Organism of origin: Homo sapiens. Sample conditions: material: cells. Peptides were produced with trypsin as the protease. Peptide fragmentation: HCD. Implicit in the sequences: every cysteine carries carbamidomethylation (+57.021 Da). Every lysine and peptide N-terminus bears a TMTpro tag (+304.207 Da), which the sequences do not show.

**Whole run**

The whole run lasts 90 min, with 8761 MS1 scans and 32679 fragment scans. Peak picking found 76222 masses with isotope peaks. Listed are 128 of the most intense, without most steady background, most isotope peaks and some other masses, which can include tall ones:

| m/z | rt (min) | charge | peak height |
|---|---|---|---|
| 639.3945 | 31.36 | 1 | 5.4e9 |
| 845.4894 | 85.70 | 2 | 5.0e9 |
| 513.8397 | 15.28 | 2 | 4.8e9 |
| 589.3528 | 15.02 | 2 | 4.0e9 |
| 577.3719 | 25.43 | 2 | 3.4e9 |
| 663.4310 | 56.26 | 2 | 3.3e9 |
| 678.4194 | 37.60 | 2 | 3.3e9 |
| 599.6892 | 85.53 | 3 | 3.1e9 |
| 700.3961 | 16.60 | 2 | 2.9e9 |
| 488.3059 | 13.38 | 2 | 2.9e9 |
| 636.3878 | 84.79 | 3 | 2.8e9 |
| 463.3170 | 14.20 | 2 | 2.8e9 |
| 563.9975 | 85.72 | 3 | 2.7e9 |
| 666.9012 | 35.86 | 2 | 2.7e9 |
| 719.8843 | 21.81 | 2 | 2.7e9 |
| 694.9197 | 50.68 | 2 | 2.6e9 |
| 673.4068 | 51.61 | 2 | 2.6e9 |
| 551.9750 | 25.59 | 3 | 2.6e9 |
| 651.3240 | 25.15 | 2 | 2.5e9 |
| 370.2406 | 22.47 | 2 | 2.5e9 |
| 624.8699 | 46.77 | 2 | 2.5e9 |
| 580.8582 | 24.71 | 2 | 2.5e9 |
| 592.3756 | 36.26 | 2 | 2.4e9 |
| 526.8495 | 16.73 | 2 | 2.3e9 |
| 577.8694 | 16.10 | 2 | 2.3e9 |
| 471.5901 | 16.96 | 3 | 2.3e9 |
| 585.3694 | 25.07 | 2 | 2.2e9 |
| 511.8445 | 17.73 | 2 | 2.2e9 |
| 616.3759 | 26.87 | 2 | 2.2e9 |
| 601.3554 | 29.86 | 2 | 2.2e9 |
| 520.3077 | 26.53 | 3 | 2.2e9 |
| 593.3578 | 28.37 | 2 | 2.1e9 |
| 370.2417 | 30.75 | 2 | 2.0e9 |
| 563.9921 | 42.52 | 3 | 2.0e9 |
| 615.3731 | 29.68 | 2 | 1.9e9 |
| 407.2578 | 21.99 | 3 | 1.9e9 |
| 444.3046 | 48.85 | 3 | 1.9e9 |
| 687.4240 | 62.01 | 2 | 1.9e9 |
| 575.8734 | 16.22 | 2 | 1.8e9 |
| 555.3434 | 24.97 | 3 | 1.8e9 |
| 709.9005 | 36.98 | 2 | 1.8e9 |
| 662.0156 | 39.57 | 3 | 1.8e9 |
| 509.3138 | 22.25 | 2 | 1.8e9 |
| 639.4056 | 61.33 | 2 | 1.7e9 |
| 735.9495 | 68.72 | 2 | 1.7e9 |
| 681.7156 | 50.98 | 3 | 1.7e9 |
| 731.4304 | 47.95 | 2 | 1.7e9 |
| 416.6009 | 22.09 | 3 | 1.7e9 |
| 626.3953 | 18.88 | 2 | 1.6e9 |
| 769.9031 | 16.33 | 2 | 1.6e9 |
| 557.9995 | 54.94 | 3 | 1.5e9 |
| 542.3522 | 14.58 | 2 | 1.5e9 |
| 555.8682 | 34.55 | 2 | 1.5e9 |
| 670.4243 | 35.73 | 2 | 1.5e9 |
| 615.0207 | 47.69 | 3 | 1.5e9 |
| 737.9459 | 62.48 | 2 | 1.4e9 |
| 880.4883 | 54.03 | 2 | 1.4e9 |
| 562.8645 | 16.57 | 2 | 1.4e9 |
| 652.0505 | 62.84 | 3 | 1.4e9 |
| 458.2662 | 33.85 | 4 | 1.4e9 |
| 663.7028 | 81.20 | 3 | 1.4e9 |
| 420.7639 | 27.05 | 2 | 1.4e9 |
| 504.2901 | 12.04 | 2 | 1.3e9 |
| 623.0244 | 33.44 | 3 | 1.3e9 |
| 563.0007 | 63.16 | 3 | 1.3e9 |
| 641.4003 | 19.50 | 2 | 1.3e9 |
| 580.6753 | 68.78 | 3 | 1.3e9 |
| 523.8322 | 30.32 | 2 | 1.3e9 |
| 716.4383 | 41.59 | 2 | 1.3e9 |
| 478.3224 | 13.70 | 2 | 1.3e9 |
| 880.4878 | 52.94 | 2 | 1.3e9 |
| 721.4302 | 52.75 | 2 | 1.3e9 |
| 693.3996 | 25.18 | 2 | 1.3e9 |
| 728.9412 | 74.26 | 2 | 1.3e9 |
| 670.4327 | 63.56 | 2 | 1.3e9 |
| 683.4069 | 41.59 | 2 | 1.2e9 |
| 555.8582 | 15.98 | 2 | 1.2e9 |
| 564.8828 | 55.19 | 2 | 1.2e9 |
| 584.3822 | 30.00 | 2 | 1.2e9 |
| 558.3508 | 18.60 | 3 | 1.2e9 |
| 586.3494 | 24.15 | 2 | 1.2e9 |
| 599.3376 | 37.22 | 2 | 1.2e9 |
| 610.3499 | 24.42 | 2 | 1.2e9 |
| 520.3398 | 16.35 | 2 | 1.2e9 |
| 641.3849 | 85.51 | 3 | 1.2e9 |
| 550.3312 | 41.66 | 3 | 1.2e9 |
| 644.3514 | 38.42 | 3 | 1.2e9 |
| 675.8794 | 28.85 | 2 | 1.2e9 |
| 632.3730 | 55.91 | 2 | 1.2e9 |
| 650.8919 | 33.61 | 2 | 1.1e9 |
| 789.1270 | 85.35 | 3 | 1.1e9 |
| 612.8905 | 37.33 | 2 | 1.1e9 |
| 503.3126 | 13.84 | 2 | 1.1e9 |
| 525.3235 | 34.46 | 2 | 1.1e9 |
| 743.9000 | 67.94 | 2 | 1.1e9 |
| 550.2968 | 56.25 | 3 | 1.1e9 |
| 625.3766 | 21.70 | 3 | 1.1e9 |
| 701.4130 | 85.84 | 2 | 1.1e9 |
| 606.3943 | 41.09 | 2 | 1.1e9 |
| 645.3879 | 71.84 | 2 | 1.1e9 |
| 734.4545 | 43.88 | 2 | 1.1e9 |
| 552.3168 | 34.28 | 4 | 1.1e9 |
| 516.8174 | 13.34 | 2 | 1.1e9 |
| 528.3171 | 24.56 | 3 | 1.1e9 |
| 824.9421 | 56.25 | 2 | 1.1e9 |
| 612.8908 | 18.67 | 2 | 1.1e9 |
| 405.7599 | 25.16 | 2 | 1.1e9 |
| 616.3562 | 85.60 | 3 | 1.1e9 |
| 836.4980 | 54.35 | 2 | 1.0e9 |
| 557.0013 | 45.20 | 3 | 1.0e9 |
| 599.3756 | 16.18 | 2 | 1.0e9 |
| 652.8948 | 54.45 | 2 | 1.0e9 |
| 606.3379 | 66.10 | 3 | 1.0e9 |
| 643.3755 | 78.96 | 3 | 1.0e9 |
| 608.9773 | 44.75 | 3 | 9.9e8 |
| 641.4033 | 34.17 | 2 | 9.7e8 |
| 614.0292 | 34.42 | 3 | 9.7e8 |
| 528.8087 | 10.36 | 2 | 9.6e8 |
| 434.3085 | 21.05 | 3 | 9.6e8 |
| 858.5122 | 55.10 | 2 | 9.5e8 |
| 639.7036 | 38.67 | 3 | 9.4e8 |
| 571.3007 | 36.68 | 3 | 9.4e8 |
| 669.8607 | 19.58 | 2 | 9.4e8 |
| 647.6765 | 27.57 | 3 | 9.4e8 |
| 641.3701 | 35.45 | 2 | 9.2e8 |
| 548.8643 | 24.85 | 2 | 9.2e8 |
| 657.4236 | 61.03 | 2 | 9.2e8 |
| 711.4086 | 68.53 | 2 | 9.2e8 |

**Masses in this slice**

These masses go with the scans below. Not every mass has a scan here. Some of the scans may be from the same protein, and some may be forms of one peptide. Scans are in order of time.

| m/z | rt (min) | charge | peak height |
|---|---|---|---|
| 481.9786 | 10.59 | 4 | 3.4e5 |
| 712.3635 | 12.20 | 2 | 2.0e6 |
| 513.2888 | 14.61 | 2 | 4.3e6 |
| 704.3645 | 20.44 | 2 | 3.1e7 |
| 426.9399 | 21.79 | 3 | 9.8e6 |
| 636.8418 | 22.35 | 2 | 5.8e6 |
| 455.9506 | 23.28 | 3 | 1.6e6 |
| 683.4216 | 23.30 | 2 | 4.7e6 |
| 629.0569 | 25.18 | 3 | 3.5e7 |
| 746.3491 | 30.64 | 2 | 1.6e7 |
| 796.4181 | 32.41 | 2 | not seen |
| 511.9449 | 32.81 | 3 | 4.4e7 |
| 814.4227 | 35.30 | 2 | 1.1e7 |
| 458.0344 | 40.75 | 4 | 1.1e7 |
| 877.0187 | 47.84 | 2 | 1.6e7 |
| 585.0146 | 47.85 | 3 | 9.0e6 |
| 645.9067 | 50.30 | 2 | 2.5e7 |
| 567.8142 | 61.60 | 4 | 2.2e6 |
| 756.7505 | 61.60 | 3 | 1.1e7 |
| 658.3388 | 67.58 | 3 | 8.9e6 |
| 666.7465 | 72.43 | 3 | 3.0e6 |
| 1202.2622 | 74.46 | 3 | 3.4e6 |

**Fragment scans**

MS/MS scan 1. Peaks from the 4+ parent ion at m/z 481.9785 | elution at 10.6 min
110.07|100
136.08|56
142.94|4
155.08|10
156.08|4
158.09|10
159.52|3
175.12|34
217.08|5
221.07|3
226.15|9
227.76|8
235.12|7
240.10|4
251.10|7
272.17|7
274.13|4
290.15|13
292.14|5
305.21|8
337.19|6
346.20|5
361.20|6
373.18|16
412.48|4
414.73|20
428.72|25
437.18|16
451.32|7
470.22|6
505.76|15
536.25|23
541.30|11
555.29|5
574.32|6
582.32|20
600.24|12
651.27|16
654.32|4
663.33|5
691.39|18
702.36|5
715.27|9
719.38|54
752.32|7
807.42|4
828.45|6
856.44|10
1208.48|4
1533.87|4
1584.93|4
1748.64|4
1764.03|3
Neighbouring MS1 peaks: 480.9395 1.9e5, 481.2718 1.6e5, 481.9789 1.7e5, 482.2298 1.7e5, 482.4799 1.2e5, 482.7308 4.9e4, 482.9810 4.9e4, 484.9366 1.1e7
Best candidate: YNHHPGVTDYM[Oxidation]DR (prob. 99%)
Protein: Mesoderm induction early response protein 3 (MIER3, Q7Z3K6)
Identified fragments:
| m/z | ion |
|---|---|
| 110.07 | immonium H |
| 136.08 | immonium Y |
| 155.08 | int. PG |
| 158.09 | y1-17 |
| 175.12 | y1 |
| 217.08 | int. TD |
| 235.12 | int. HP |
| 290.15 | y2 |
| 292.14 | int. HPG |
| 305.21 | intact tag |
| 373.18 | y3-64 |
| 428.72 | b4^2+ |
| 437.18 | y3 |
| 470.22 | int. PGVTD |
| 505.76 | b6^2+ |
| 536.25 | y4-64 |
| 555.29 | b7^2+ |
| 582.32 | b2 |
| 600.24 | y4 |
| 651.27 | y5-64 |
| 654.32 | b9-18^2+ |
| 663.33 | b9^2+ |
| 691.39 | a3 |
| 702.36 | b3-17 |
| 715.27 | y5 |
| 719.38 | b3 |
| 752.32 | y6-64 |
| 856.44 | b4 |

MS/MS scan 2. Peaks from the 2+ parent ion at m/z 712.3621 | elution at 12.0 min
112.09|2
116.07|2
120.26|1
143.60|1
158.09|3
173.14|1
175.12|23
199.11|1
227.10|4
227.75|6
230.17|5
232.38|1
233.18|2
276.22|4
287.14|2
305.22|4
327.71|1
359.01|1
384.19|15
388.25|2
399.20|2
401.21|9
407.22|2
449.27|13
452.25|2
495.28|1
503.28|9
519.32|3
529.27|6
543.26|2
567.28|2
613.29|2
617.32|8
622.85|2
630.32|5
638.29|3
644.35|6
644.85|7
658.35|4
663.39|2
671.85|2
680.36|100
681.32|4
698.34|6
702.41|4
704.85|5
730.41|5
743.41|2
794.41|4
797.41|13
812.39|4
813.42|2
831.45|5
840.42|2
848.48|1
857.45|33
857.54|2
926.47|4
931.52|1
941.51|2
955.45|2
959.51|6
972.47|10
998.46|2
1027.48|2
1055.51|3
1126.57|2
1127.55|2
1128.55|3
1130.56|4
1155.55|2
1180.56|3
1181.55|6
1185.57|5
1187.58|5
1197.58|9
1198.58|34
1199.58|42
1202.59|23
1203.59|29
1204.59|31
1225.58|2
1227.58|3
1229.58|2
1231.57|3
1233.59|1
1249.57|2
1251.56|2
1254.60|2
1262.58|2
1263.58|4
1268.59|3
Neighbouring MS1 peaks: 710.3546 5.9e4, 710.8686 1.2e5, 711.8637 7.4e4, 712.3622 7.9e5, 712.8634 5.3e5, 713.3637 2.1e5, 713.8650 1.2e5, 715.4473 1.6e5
Best candidate: M[Oxidation]DNITQPER (prob. 99%)
Protein: Importin-11 (IPO11, Q9UI26)
Identified fragments:
| m/z | ion |
|---|---|
| 112.09 | immonium R-17 |
| 158.09 | y1-17 |
| 175.12 | y1 |
| 287.14 | y2-17 |
| 305.22 | intact tag |
| 384.19 | y3-17 |
| 401.21 | y3 |
| 452.25 | b1 |
| 503.28 | b2-64 |
| 529.27 | y4 |
| 567.28 | b2 |
| 613.29 | y5-17 |
| 617.32 | b3-64 |
| 630.32 | y5 |
| 680.36 | precursor-64^2+ |
| 681.32 | b3 |
| 730.41 | b4-64 |
| 743.41 | y6 |
| 794.41 | b4 |
| 831.45 | b5-64 |
| 840.42 | y7-17 |
| 857.45 | y7 |
| 955.45 | y8-17 |
| 959.51 | b6-64 |
| 972.47 | y8 |

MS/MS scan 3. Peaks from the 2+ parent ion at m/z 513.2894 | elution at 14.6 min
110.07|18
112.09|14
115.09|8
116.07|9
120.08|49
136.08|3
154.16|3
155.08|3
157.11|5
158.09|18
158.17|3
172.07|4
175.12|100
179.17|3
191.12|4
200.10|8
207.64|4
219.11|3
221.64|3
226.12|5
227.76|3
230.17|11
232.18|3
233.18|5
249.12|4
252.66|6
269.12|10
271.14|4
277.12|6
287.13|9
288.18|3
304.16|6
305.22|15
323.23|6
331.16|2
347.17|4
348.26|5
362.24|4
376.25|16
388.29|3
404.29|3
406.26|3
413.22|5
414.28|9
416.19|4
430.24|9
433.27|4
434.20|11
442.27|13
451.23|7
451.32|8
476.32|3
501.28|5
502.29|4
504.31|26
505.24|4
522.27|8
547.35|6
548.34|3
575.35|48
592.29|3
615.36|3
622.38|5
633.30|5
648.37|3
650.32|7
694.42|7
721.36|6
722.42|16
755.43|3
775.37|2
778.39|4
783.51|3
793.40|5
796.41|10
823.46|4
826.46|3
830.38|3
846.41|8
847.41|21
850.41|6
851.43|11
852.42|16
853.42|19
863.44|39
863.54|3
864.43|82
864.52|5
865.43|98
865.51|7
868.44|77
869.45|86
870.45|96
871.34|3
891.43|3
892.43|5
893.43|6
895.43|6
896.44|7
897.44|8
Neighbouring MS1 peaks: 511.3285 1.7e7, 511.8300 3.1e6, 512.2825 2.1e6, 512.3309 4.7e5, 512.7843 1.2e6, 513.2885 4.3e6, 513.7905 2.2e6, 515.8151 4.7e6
Best candidate: unassigned

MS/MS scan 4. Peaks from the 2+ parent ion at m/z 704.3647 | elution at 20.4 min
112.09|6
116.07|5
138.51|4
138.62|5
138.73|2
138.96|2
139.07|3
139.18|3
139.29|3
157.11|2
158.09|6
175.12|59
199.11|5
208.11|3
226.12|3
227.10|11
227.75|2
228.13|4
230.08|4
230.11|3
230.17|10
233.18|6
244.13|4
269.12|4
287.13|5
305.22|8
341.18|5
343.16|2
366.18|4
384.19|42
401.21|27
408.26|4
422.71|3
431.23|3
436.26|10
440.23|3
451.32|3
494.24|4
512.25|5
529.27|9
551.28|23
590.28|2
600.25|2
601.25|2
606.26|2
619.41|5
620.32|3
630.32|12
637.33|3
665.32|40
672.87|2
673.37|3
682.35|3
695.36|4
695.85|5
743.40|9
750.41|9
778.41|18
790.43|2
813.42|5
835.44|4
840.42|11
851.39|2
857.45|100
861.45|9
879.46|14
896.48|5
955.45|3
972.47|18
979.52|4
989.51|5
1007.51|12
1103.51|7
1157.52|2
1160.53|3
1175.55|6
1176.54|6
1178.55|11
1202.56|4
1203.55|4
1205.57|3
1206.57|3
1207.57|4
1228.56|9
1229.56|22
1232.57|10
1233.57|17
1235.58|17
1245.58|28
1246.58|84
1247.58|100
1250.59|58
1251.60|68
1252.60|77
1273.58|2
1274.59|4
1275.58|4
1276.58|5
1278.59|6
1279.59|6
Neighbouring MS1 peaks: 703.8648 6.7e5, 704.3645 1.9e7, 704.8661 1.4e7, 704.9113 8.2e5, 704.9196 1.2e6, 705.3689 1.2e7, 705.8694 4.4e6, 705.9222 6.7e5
Compared with scan 2, the neutral mass is about 15.99 Da lighter. The peaks in common include scan 2's y1, y3, y4, y5, y6, y7 and y8. Shifted by that mass: scan 2's b1 to 436.26, b2 to 551.28, b3 to 665.32, b4 to 778.41.
Best candidate: MDNITQPER (prob. 99%)
Protein: Importin-11 (IPO11, Q9UI26)
Identified fragments:
| m/z | ion |
|---|---|
| 112.09 | immonium R-17 |
| 157.11 | y1-18 |
| 158.09 | y1-17 |
| 175.12 | y1 |
| 287.13 | y2-17 |
| 305.22 | intact tag |
| 343.16 | int. DNI |
| 384.19 | y3-17 |
| 401.21 | y3 |
| 408.26 | a1 |
| 436.26 | b1 |
| 512.25 | y4-17 |
| 529.27 | y4 |
| 551.28 | b2 |
| 630.32 | y5 |
| 637.33 | a3 |
| 665.32 | b3 |
| 695.36 | precursor-18^2+ |
| 695.85 | precursor-17^2+ |
| 743.40 | y6 |
| 750.41 | a4 |
| 778.41 | b4 |
| 840.42 | y7-17 |
| 857.45 | y7 |
| 861.45 | b5-18 |
| 879.46 | b5 |
| 955.45 | y8-17 |
| 972.47 | y8 |
| 979.52 | a6 |
| 989.51 | b6-18 |
| 1007.51 | b6 |

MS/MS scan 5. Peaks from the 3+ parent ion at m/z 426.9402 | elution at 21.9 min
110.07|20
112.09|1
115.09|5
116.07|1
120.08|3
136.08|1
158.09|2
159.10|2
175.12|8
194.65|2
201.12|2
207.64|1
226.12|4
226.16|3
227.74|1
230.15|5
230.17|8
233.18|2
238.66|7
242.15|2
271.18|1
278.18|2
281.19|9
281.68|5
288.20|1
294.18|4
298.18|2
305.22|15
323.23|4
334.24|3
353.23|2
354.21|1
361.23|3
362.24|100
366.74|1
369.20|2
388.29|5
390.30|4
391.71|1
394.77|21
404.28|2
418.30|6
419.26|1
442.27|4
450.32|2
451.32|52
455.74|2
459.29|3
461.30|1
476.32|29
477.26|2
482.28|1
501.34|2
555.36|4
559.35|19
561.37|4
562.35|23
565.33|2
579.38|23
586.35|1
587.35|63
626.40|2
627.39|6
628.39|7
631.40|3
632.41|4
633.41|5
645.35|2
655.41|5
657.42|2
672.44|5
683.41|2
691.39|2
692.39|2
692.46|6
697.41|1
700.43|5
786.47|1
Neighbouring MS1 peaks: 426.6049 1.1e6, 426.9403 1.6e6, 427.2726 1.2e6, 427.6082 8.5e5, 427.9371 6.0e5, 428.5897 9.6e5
Best candidate: GAPGLAGK (prob. 75%)
Protein: Collagen alpha-2(VI) chain (COL6A2, P12110), if the peptide is right
Identified fragments:
| m/z | ion |
|---|---|
| 226.12 | int. APG |
| 226.16 | y1^2+ |
| 242.15 | int. GLA |
| 281.68 | y3-17^2+ |
| 305.22 | intact tag |
| 334.24 | a1 |
| 362.24 | b1 |
| 451.32 | y1 |
| 459.29 | y7^2+ |
| 559.35 | a4 |
| 561.37 | y3-18 |
| 562.35 | y3-17 |
| 579.38 | y3 |
| 587.35 | b4 |
| 672.44 | a5 |
| 692.46 | y4 |
| 700.43 | b5 |

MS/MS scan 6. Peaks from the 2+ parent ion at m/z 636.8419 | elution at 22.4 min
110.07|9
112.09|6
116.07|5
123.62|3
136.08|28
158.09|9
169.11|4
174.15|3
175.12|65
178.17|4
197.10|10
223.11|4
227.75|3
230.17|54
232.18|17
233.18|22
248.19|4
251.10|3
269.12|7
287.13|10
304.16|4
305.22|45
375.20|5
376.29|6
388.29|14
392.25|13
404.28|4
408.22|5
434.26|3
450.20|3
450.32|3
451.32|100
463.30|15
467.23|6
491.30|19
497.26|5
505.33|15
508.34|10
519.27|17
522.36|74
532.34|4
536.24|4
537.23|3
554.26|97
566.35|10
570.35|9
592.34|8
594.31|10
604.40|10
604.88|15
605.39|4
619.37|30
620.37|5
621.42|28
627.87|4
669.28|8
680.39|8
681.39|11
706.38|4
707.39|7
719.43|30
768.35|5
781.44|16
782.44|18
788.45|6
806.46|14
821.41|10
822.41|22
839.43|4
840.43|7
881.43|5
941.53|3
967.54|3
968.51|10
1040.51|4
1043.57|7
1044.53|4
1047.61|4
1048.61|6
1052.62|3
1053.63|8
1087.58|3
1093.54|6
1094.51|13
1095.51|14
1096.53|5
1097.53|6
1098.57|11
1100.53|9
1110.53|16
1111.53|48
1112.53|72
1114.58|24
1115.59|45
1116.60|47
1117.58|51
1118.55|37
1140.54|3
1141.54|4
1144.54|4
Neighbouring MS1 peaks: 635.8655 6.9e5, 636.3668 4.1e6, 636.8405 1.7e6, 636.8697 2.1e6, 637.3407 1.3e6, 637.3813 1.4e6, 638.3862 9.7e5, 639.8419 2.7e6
Best candidate: SIVDSYER (prob. 99%)
Protein: Eukaryotic translation initiation factor 3 subunit F (EIF3F, O00303)
Identified fragments:
| m/z | ion |
|---|---|
| 112.09 | immonium R-17 |
| 136.08 | immonium Y |
| 158.09 | y1-17 |
| 175.12 | y1 |
| 287.13 | y2-17 |
| 304.16 | y2 |
| 305.22 | intact tag |
| 392.25 | b1 |
| 450.20 | y3-17 |
| 467.23 | y3 |
| 505.33 | b2 |
| 536.24 | y4-18 |
| 537.23 | y4-17 |
| 554.26 | y4 |
| 604.40 | b3 |
| 669.28 | y5 |
| 719.43 | b4 |
| 768.35 | y6 |
| 788.45 | b5-18 |
| 806.46 | b5 |
| 881.43 | y7 |
| 1098.57 | b7 |

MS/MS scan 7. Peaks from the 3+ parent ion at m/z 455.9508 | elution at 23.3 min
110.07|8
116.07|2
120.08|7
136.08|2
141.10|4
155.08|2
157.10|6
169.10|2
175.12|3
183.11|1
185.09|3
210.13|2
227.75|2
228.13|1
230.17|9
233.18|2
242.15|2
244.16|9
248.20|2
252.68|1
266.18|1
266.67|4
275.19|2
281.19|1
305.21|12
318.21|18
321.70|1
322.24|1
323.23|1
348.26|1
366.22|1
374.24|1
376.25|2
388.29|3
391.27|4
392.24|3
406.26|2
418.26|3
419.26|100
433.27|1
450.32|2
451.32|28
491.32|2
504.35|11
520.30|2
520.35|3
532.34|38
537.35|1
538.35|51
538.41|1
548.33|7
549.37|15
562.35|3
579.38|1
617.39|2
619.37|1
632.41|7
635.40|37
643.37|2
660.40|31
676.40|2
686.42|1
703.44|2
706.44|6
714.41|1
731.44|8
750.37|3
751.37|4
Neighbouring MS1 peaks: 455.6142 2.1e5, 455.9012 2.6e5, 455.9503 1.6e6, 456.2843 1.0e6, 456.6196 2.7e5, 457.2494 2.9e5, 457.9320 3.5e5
Best candidate: NLQAPSK (prob. 99%)
Protein: Ubinuclein-2 (UBN2, Q6ZU65)
Identified fragments:
| m/z | ion |
|---|---|
| 141.10 | int. AP-28 |
| 157.10 | int. PS-28 |
| 169.10 | int. AP |
| 185.09 | int. PS |
| 242.15 | int. LQ |
| 305.21 | intact tag |
| 318.21 | y3^2+ |
| 391.27 | a1 |
| 419.26 | b1 |
| 451.32 | y1 |
| 504.35 | a2 |
| 520.35 | y2-18 |
| 532.34 | b2 |
| 538.35 | y2 |
| 617.39 | y3-18 |
| 632.41 | a3 |
| 635.40 | y3 |
| 643.37 | b3-17 |
| 660.40 | b3 |
| 703.44 | a4 |
| 706.44 | y4 |
| 714.41 | b4-17 |
| 731.44 | b4 |

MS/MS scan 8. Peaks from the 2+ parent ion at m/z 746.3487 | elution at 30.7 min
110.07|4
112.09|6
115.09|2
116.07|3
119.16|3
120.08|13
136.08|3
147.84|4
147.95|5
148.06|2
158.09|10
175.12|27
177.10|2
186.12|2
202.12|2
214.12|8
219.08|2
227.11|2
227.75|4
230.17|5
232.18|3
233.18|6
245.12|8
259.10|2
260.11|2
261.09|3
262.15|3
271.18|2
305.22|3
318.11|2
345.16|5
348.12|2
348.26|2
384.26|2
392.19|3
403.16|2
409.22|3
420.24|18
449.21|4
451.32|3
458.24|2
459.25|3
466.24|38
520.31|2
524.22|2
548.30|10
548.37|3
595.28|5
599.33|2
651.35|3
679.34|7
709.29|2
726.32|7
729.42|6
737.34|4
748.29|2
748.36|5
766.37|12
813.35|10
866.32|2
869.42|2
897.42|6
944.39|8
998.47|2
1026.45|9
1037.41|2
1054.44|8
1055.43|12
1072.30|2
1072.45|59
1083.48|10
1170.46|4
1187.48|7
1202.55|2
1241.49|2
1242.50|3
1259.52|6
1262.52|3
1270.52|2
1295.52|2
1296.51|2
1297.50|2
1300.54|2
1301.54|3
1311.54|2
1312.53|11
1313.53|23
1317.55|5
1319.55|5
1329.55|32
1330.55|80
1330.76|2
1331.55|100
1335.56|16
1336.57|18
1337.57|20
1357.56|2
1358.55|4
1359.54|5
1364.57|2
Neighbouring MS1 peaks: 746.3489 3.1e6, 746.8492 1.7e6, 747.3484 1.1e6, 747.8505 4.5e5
Best candidate: DQMSMEGFSR (prob. 99%)
Protein: 1-phosphatidylinositol 4,5-bisphosphate phosphodiesterase beta-3 (PLCB3, Q01970)
Identified fragments:
| m/z | ion |
|---|---|
| 112.09 | immonium R-17 |
| 120.08 | immonium F |
| 158.09 | y1-17 |
| 175.12 | y1 |
| 245.12 | y2-17 |
| 262.15 | y2 |
| 318.11 | int. MEG |
| 348.12 | int. SME |
| 392.19 | y3-17 |
| 409.22 | y3 |
| 420.24 | b1 |
| 449.21 | y4-17 |
| 466.24 | y4 |
| 520.31 | a2 |
| 548.30 | b2 |
| 595.28 | y5 |
| 651.35 | a3 |
| 679.34 | b3 |
| 709.29 | y6-17 |
| 726.32 | y6 |
| 737.34 | precursor-18^2+ |
| 748.36 | b4-18 |
| 766.37 | b4 |
| 813.35 | y7 |
| 869.42 | a5 |
| 897.42 | b5 |
| 944.39 | y8 |
| 1026.45 | b6 |
| 1054.44 | y9-18 |
| 1055.43 | y9-17 |
| 1072.45 | y9 |
| 1083.48 | b7 |
| 1300.54 | b9-17 |
| 1301.54 | b9-17 M+1 |

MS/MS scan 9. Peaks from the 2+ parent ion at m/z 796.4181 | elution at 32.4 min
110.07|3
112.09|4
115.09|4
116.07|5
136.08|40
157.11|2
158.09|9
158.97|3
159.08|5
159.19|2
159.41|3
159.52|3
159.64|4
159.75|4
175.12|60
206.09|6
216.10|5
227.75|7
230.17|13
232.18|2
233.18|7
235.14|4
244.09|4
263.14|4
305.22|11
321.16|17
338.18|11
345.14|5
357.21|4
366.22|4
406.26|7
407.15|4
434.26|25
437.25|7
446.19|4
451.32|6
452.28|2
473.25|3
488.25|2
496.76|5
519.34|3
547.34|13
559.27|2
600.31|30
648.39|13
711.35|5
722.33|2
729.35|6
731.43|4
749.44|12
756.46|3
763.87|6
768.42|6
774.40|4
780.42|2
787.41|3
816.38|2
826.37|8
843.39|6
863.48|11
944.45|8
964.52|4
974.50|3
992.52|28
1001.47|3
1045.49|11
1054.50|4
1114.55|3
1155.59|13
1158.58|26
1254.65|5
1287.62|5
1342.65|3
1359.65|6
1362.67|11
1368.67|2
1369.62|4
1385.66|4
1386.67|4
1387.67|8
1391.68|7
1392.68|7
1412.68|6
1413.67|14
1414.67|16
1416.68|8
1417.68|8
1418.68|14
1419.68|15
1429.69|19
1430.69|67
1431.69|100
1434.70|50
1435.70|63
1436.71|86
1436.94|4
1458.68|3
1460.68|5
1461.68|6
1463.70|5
Best candidate: ELTTNEYVYR (prob. 99%)
Protein: Glucosidase 2 subunit beta (PRKCSH, P14314)
Identified fragments:
| m/z | ion |
|---|---|
| 112.09 | immonium R-17 |
| 136.08 | immonium Y |
| 157.11 | y1-18 |
| 158.09 | y1-17 |
| 175.12 | y1 |
| 305.22 | intact tag |
| 321.16 | y2-17 |
| 338.18 | y2 |
| 345.14 | int. TNE |
| 406.26 | a1 |
| 407.15 | int. NEY |
| 434.26 | b1 |
| 437.25 | y3 |
| 446.19 | int. TTNE |
| 519.34 | a2 |
| 547.34 | b2 |
| 600.31 | y4 |
| 648.39 | b3 |
| 711.35 | y5-18 |
| 729.35 | y5 |
| 731.43 | b4-18 |
| 749.44 | b4 |
| 787.41 | precursor-18^2+ |
| 826.37 | y6-17 |
| 843.39 | y6 |
| 863.48 | b5 |
| 944.45 | y7 |
| 964.52 | a6 |
| 974.50 | b6-18 |
| 992.52 | b6 |
| 1045.49 | y8 |
| 1155.59 | b7 |
| 1158.58 | y9 |
| 1254.65 | b8 |

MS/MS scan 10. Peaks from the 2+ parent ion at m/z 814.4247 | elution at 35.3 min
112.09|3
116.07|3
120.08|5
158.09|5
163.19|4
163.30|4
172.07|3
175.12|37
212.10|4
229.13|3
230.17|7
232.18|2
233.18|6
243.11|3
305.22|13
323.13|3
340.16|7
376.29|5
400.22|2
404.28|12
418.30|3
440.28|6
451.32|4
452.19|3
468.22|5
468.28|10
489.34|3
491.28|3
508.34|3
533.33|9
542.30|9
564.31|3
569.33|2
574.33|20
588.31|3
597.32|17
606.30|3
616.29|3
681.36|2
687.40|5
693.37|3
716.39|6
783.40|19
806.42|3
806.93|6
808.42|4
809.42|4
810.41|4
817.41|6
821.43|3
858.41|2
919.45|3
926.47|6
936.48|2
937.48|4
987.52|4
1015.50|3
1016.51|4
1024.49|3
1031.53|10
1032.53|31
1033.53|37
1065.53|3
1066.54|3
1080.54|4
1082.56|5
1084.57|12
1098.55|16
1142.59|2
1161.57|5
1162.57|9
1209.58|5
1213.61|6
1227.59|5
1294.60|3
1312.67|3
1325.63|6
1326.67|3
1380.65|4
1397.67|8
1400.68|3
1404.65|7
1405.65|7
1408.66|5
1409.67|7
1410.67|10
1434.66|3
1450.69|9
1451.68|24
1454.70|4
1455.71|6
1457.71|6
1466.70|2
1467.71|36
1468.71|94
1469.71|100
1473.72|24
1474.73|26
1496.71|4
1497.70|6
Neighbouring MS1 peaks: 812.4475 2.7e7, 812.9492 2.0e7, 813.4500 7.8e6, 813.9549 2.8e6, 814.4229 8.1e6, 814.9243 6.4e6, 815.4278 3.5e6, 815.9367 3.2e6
Best candidate: YEPNQQFLER (prob. 70%)
Protein: 1-phosphatidylinositol 4,5-bisphosphate phosphodiesterase beta-3 (PLCB3, Q01970), if the peptide is right
Identified fragments:
| m/z | ion |
|---|---|
| 112.09 | immonium R-17 |
| 120.08 | immonium F |
| 158.09 | y1-17 |
| 175.12 | y1 |
| 305.22 | intact tag |
| 400.22 | y3-17 |
| 440.28 | a1 |
| 468.28 | b1 |
| 564.31 | y4 |
| 569.33 | a2 |
| 597.32 | b2 |
| 808.42 | b4 |
| 809.42 | b4 M+1 |
| 919.45 | b5-17 |
| 936.48 | b5 |
| 1031.53 | y8 |

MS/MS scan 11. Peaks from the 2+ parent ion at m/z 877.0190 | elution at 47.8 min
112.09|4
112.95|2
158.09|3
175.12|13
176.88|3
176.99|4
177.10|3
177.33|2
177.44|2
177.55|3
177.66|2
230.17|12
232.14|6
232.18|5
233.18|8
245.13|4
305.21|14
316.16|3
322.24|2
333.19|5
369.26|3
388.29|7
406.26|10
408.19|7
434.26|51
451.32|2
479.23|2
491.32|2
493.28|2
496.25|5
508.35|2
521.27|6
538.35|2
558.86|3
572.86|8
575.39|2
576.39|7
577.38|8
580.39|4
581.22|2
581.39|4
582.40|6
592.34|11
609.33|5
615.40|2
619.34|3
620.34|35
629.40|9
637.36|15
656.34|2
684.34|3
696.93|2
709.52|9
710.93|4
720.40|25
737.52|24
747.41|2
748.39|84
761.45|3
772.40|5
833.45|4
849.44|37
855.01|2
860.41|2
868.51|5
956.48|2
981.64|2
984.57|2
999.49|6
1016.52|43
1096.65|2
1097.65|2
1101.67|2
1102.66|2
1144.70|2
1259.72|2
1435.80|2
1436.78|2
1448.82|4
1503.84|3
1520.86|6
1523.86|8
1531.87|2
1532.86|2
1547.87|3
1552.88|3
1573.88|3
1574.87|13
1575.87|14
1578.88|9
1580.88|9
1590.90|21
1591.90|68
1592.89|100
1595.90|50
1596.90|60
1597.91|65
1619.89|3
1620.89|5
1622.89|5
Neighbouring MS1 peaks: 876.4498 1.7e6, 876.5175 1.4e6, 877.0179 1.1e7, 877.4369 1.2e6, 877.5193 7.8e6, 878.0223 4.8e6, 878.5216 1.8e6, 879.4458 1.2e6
Best candidate: KPFYLYTGR (prob. 99%)
Protein: Tryptophan--tRNA ligase, cytoplasmic (WARS1, P23381)
Identified fragments:
| m/z | ion |
|---|---|
| 112.09 | immonium R-17 |
| 158.09 | y1-17 |
| 175.12 | y1 |
| 232.14 | y2 |
| 305.21 | intact tag |
| 316.16 | y3-17 |
| 333.19 | y3 |
| 479.23 | y4-17 |
| 496.25 | y4 |
| 572.86 | b4^2+ |
| 609.33 | y5 |
| 629.40 | b5^2+ |
| 709.52 | a1 |
| 710.93 | b6^2+ |
| 737.52 | b1 |
| 761.45 | b7^2+ |
| 772.40 | y6 |
| 868.51 | precursor-17^2+ |
| 981.64 | b3 |
| 999.49 | y8-17 |
| 1016.52 | y8 |
| 1144.70 | b4 |

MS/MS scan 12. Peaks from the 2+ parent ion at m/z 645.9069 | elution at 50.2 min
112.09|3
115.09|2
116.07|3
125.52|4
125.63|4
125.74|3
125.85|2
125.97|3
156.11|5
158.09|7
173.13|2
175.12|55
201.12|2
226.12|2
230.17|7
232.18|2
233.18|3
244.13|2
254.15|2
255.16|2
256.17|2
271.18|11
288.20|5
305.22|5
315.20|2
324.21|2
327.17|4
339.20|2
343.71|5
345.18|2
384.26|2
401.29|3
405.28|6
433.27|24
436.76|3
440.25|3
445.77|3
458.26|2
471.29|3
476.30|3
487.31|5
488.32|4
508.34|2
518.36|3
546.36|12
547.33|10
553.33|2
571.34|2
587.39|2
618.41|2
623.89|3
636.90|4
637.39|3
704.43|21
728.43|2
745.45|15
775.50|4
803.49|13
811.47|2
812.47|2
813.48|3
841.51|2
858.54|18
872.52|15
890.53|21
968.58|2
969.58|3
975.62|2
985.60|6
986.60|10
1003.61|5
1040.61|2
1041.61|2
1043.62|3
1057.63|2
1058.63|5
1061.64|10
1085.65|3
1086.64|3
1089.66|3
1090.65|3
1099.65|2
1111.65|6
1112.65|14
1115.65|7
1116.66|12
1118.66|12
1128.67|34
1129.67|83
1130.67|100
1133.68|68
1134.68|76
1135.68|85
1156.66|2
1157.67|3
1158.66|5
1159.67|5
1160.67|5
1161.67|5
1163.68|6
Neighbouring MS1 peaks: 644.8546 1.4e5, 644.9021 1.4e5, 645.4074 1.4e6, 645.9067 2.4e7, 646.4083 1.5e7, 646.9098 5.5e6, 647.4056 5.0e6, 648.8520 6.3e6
Best candidate: QITGVSILR (prob. 99%)
Protein: Uridine-cytidine kinase-like 1 (UCKL1, Q9NWZ5)
Identified fragments:
| m/z | ion |
|---|---|
| 112.09 | immonium R-17 |
| 158.09 | y1-17 |
| 175.12 | y1 |
| 226.12 | int. GVS-18 |
| 244.13 | int. GVS |
| 271.18 | y2-17 |
| 288.20 | y2 |
| 305.22 | intact tag |
| 345.18 | int. TGVS |
| 384.26 | y3-17 |
| 401.29 | y3 |
| 405.28 | a1 |
| 433.27 | b1 |
| 471.29 | y4-17 |
| 488.32 | y4 |
| 518.36 | a2 |
| 546.36 | b2 |
| 587.39 | y5 |
| 636.90 | precursor-18^2+ |
| 637.39 | precursor-17^2+ |
| 704.43 | b4 |
| 728.43 | y7-17 |
| 745.45 | y7 |
| 775.50 | a5 |
| 803.49 | b5 |
| 841.51 | y8-17 |
| 858.54 | y8 |
| 872.52 | b6-18 |
| 890.53 | b6 |
| 975.62 | a7 |
| 985.60 | b7-18 |
| 1003.61 | b7 |

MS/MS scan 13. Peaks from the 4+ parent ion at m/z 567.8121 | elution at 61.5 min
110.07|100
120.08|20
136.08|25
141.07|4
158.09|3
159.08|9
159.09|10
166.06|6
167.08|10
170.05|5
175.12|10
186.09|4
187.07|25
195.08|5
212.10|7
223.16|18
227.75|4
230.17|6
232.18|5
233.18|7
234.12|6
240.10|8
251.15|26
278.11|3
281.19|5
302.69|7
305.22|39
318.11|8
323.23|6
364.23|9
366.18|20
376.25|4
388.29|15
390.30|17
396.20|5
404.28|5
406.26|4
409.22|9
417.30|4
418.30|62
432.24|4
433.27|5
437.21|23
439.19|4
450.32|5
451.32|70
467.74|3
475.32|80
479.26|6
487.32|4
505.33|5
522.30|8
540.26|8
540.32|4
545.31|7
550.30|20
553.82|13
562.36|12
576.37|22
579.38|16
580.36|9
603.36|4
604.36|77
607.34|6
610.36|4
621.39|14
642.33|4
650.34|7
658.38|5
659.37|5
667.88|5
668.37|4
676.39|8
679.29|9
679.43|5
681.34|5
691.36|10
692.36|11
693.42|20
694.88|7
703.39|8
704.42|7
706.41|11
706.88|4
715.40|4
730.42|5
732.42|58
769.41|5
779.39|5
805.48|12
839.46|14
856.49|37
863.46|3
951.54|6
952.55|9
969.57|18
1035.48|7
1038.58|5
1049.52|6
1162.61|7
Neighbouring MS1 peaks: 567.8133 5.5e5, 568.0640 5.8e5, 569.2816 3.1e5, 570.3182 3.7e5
Best candidate: LGEQMADLHLYNQK (prob. 99%)
Protein: Fructosamine-3-kinase (FN3K, Q9H479)
Identified fragments:
| m/z | ion |
|---|---|
| 110.07 | immonium H |
| 136.08 | immonium Y |
| 159.08 | int. GE-28 |
| 187.07 | int. GE |
| 223.16 | int. LH-28 |
| 251.15 | int. LH |
| 278.11 | int. YN |
| 305.22 | intact tag |
| 318.11 | int. MAD |
| 364.23 | int. LHL |
| 366.18 | int. DLH |
| 390.30 | a1 |
| 418.30 | b1 |
| 437.21 | int. ADLH |
| 451.32 | y1 |
| 475.32 | b2 |
| 479.26 | int. DLHL |
| 545.31 | y6-17^2+ |
| 553.82 | y6^2+ |
| 562.36 | y2-17 |
| 576.37 | a3 |
| 579.38 | y2 |
| 604.36 | b3 |
| 610.36 | y7^2+ |
| 650.34 | b9^2+ |
| 659.37 | y8-17^2+ |
| 667.88 | y8^2+ |
| 676.39 | y3-17 |
| 693.42 | y3 |
| 694.88 | y9-17^2+ |
| 703.39 | y9^2+ |
| 704.42 | a4 |
| 706.88 | b10^2+ |
| 715.40 | b4-17 |
| 732.42 | b4 |
| 839.46 | y4-17 |
| 856.49 | y4 |
| 863.46 | b5 |
| 952.55 | y5-17 |
| 969.57 | y5 |
| 1049.52 | b7 |
| 1162.61 | b8 |

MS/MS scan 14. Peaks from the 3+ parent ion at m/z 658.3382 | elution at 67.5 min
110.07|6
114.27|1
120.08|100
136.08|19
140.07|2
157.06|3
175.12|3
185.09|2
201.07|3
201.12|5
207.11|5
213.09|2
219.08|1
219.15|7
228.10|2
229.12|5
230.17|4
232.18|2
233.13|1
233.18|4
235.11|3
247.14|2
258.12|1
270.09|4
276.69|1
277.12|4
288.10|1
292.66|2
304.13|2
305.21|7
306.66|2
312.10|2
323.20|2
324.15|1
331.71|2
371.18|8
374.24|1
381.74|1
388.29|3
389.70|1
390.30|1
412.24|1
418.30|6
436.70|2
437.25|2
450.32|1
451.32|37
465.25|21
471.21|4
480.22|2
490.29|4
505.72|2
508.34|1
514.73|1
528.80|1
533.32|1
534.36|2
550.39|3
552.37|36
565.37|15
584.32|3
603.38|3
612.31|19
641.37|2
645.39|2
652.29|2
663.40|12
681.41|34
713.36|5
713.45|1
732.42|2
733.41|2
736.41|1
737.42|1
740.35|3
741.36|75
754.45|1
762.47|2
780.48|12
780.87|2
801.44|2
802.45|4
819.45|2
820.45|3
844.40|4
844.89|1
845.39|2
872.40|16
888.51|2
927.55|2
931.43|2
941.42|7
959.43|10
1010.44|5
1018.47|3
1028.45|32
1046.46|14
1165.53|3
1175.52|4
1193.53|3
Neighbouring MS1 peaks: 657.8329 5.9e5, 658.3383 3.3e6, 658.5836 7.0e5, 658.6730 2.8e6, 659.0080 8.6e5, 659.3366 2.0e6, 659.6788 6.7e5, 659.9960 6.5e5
Best candidate: CFEMSSFVETK (prob. 99%)
Protein: 1-phosphatidylinositol 4,5-bisphosphate phosphodiesterase beta-3 (PLCB3, Q01970)
Identified fragments:
| m/z | ion |
|---|---|
| 120.08 | immonium F |
| 201.07 | int. MS-18 |
| 201.12 | int. VE-28 |
| 207.11 | int. SF-28 |
| 219.08 | int. MS |
| 219.15 | int. FV-28 |
| 229.12 | int. VE |
| 235.11 | int. SF |
| 247.14 | int. FV |
| 276.69 | y2^2+ |
| 277.12 | int. FE |
| 305.21 | intact tag |
| 381.74 | y4-18^2+ |
| 437.25 | a1 |
| 451.32 | y1 |
| 465.25 | b1 |
| 534.36 | y2-18 |
| 552.37 | y2 |
| 584.32 | a2 |
| 612.31 | b2 |
| 663.40 | y3-18 |
| 681.41 | y3 |
| 713.36 | a3 |
| 741.36 | b3 |
| 762.47 | y4-18 |
| 780.48 | y4 |
| 844.40 | a4 |
| 872.40 | b4 |
| 927.55 | y5 |
| 941.42 | b5-18 |
| 959.43 | b5 |
| 1018.47 | a6 |
| 1028.45 | b6-18 |
| 1046.46 | b6 |
| 1165.53 | a7 |
| 1175.52 | b7-18 |
| 1193.53 | b7 |

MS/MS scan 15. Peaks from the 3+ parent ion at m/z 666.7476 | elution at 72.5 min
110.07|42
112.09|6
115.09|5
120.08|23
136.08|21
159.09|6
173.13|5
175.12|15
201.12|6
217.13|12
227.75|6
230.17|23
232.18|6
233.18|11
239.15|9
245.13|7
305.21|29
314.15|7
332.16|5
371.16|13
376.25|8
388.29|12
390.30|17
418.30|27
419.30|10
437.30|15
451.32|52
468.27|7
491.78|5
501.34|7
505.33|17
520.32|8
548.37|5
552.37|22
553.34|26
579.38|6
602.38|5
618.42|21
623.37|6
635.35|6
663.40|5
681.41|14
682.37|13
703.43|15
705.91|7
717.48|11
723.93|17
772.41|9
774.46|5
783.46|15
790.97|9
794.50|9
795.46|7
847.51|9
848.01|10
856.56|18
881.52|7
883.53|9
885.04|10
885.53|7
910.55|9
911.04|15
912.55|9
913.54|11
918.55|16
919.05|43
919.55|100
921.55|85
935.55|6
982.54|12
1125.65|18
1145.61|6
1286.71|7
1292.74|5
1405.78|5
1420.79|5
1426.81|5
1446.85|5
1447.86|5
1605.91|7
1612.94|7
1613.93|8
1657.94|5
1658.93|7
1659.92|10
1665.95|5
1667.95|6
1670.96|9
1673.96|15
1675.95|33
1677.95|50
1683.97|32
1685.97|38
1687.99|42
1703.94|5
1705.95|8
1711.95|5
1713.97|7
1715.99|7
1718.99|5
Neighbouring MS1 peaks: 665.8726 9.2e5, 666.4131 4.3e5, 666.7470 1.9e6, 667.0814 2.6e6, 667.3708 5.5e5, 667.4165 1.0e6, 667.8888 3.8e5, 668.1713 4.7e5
Best candidate: ISIVRPFSIETK (prob. 99%)
Protein: Transforming acidic coiled-coil-containing protein 1 (TACC1, O75410)
Identified fragments:
| m/z | ion |
|---|---|
| 112.09 | immonium R-17 |
| 120.08 | immonium F |
| 305.21 | intact tag |
| 314.15 | int. PFS-18 |
| 332.16 | int. PFS |
| 390.30 | a1 |
| 418.30 | b1 |
| 437.30 | b5^2+ |
| 451.32 | y1 |
| 505.33 | b2 |
| 552.37 | y2 |
| 618.42 | b3 |
| 663.40 | y3-18 |
| 681.41 | y3 |
| 717.48 | b4 |
| 774.46 | b11^2+ |
| 790.97 | y11^2+ |
| 794.50 | y4 |
| 856.56 | b5-17 |
| 881.52 | y5 |
| 1125.65 | y7 |
| 1446.85 | b10 |
| 1447.86 | b10 M+1 |

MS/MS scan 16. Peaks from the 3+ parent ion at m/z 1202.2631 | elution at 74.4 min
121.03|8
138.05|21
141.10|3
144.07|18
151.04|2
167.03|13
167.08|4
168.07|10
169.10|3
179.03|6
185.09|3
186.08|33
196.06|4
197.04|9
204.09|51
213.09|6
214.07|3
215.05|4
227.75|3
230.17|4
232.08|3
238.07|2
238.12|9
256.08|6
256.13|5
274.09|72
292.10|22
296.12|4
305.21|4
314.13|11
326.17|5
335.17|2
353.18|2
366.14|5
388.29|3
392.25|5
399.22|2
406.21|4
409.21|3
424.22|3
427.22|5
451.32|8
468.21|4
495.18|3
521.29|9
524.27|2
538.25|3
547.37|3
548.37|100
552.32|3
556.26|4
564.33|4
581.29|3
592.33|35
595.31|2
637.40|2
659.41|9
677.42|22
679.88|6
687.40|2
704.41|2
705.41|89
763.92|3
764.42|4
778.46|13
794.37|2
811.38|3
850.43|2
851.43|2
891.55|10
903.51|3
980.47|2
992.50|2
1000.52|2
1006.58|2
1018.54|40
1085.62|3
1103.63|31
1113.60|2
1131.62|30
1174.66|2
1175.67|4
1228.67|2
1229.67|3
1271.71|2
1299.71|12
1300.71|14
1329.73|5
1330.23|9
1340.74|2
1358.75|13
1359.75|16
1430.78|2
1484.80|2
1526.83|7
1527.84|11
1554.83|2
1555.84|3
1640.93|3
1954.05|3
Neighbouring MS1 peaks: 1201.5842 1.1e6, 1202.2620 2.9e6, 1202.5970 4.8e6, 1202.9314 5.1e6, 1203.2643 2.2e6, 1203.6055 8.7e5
Best candidate: SEALPTDLPAPSAPDLTEPK, carrying O-linked sugar of composition HexNAc1Hex1NeuAc2 (+947.323 Da) at an undetermined site (prob. 90%)
Protein: Glucosidase 2 subunit beta (PRKCSH, P14314)
Identified fragments:
| m/z | ion |
|---|---|
| 138.05 | HexNAc fragment oxonium |
| 141.10 | int. PA-28 |
| 144.07 | HexNAc fragment oxonium |
| 167.08 | int. PS-18 |
| 168.07 | HexNAc-2H2O oxonium |
| 169.10 | int. PA |
| 185.09 | int. PS |
| 186.08 | HexNAc-H2O oxonium |
| 204.09 | HexNAc oxonium |
| 213.09 | int. PD |
| 238.12 | int. APS-18 |
| 256.13 | int. APS |
| 274.09 | NeuAc-H2O oxonium |
| 292.10 | NeuAc oxonium |
| 296.12 | int. PTD-18 |
| 305.21 | intact tag |
| 314.13 | int. PTD |
| 326.17 | int. DLP |
| 353.18 | int. PAPS |
| 366.14 | HexHexNAc oxonium |
| 392.25 | b1 |
| 424.22 | int. PAPSA |
| 427.22 | int. LPTD |
| 451.32 | y1 |
| 468.21 | int. PSAPD |
| 521.29 | b2 |
| 524.27 | int. PTDLP |
| 548.37 | y2 |
| 552.32 | y7^2+ |
| 556.26 | int. PDLTE |
| 564.33 | a3 |
| 592.33 | b3 |
| 595.31 | int. PTDLPA |
| 659.41 | y3-18 |
| 677.42 | y3 |
| 679.88 | y10^2+ |
| 687.40 | b4-18 |
| 705.41 | b4 |
| 763.92 | y12^2+ |
| 764.42 | y12^2+ M+1 |
| 778.46 | y4 |
| 891.55 | y5 |
| 903.51 | b6 |
| 1000.52 | b7-18 |
| 1006.58 | y6 |
| 1018.54 | b7 |
| 1085.62 | y7-18 |
| 1103.63 | y7 |
| 1113.60 | b8-18 |
| 1131.62 | b8 |
| 1174.66 | y8 |
| 1228.67 | b9 |
| 1229.67 | b9 M+1 |
| 1271.71 | a10 |
| 1299.71 | b10 |
| 1300.71 | b10 M+1 |
| 1340.74 | y10-18 |
| 1358.75 | y10 |
| 1359.75 | y10 M+1 |
| 1430.78 | Y1^2+ |
| 1526.83 | y12 |
| 1527.84 | y12 M+1 |
| 1554.83 | b13 |
| 1555.84 | b13 M+1 |

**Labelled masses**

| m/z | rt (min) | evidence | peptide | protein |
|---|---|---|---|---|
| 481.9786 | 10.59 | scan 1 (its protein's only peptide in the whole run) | YNHHPGVTDYM[Oxidation]DR | MIER3 (rests on one peptide) |
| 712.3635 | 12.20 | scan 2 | M[Oxidation]DNITQPER | IPO11 |
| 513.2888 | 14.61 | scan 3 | no label | - |
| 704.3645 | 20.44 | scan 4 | MDNITQPER | IPO11 |
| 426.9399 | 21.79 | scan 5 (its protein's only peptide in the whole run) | GAPGLAGK (uncertain) | COL6A2, if the peptide is right (rests on one peptide) |
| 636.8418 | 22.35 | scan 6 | SIVDSYER | EIF3F |
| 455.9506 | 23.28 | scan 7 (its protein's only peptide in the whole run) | NLQAPSK | UBN2 (rests on one peptide) |
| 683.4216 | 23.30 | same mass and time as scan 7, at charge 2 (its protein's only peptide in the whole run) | NLQAPSK | UBN2 (rests on one peptide) |
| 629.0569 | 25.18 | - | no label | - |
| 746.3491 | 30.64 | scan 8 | DQMSMEGFSR | PLCB3 |
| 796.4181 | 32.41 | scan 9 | ELTTNEYVYR | PRKCSH |
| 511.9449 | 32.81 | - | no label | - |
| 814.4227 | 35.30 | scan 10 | YEPNQQFLER (uncertain) | PLCB3, if the peptide is right |
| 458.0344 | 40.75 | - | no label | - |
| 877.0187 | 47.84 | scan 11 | KPFYLYTGR | WARS1 |
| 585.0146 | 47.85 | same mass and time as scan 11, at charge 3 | KPFYLYTGR | WARS1 |
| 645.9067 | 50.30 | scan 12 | QITGVSILR | UCKL1 |
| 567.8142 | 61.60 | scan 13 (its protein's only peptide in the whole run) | LGEQMADLHLYNQK | FN3K (rests on one peptide) |
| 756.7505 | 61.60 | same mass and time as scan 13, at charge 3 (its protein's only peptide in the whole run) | LGEQMADLHLYNQK | FN3K (rests on one peptide) |
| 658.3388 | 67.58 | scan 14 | CFEMSSFVETK | PLCB3 |
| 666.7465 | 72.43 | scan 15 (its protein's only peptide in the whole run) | ISIVRPFSIETK | TACC1 (rests on one peptide) |
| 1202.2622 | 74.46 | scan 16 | SEALPTDLPAPSAPDLTEPK + O-linked sugar of composition HexNAc1Hex1NeuAc2 (+947.323 Da) (site open) | PRKCSH |

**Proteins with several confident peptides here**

- Scans 8 and 14: 2 peptides of 1-phosphatidylinositol 4,5-bisphosphate phosphodiesterase beta-3 (PLCB3, Q01970). These scans cover residues 289-298 and 614-624 of its 1234 residues. Scan 10 may belong here too.
- Scans 9 and 16: 2 peptides of Glucosidase 2 subunit beta (PRKCSH, P14314). These scans cover residues 282-301 and 417-426 of its 528 residues.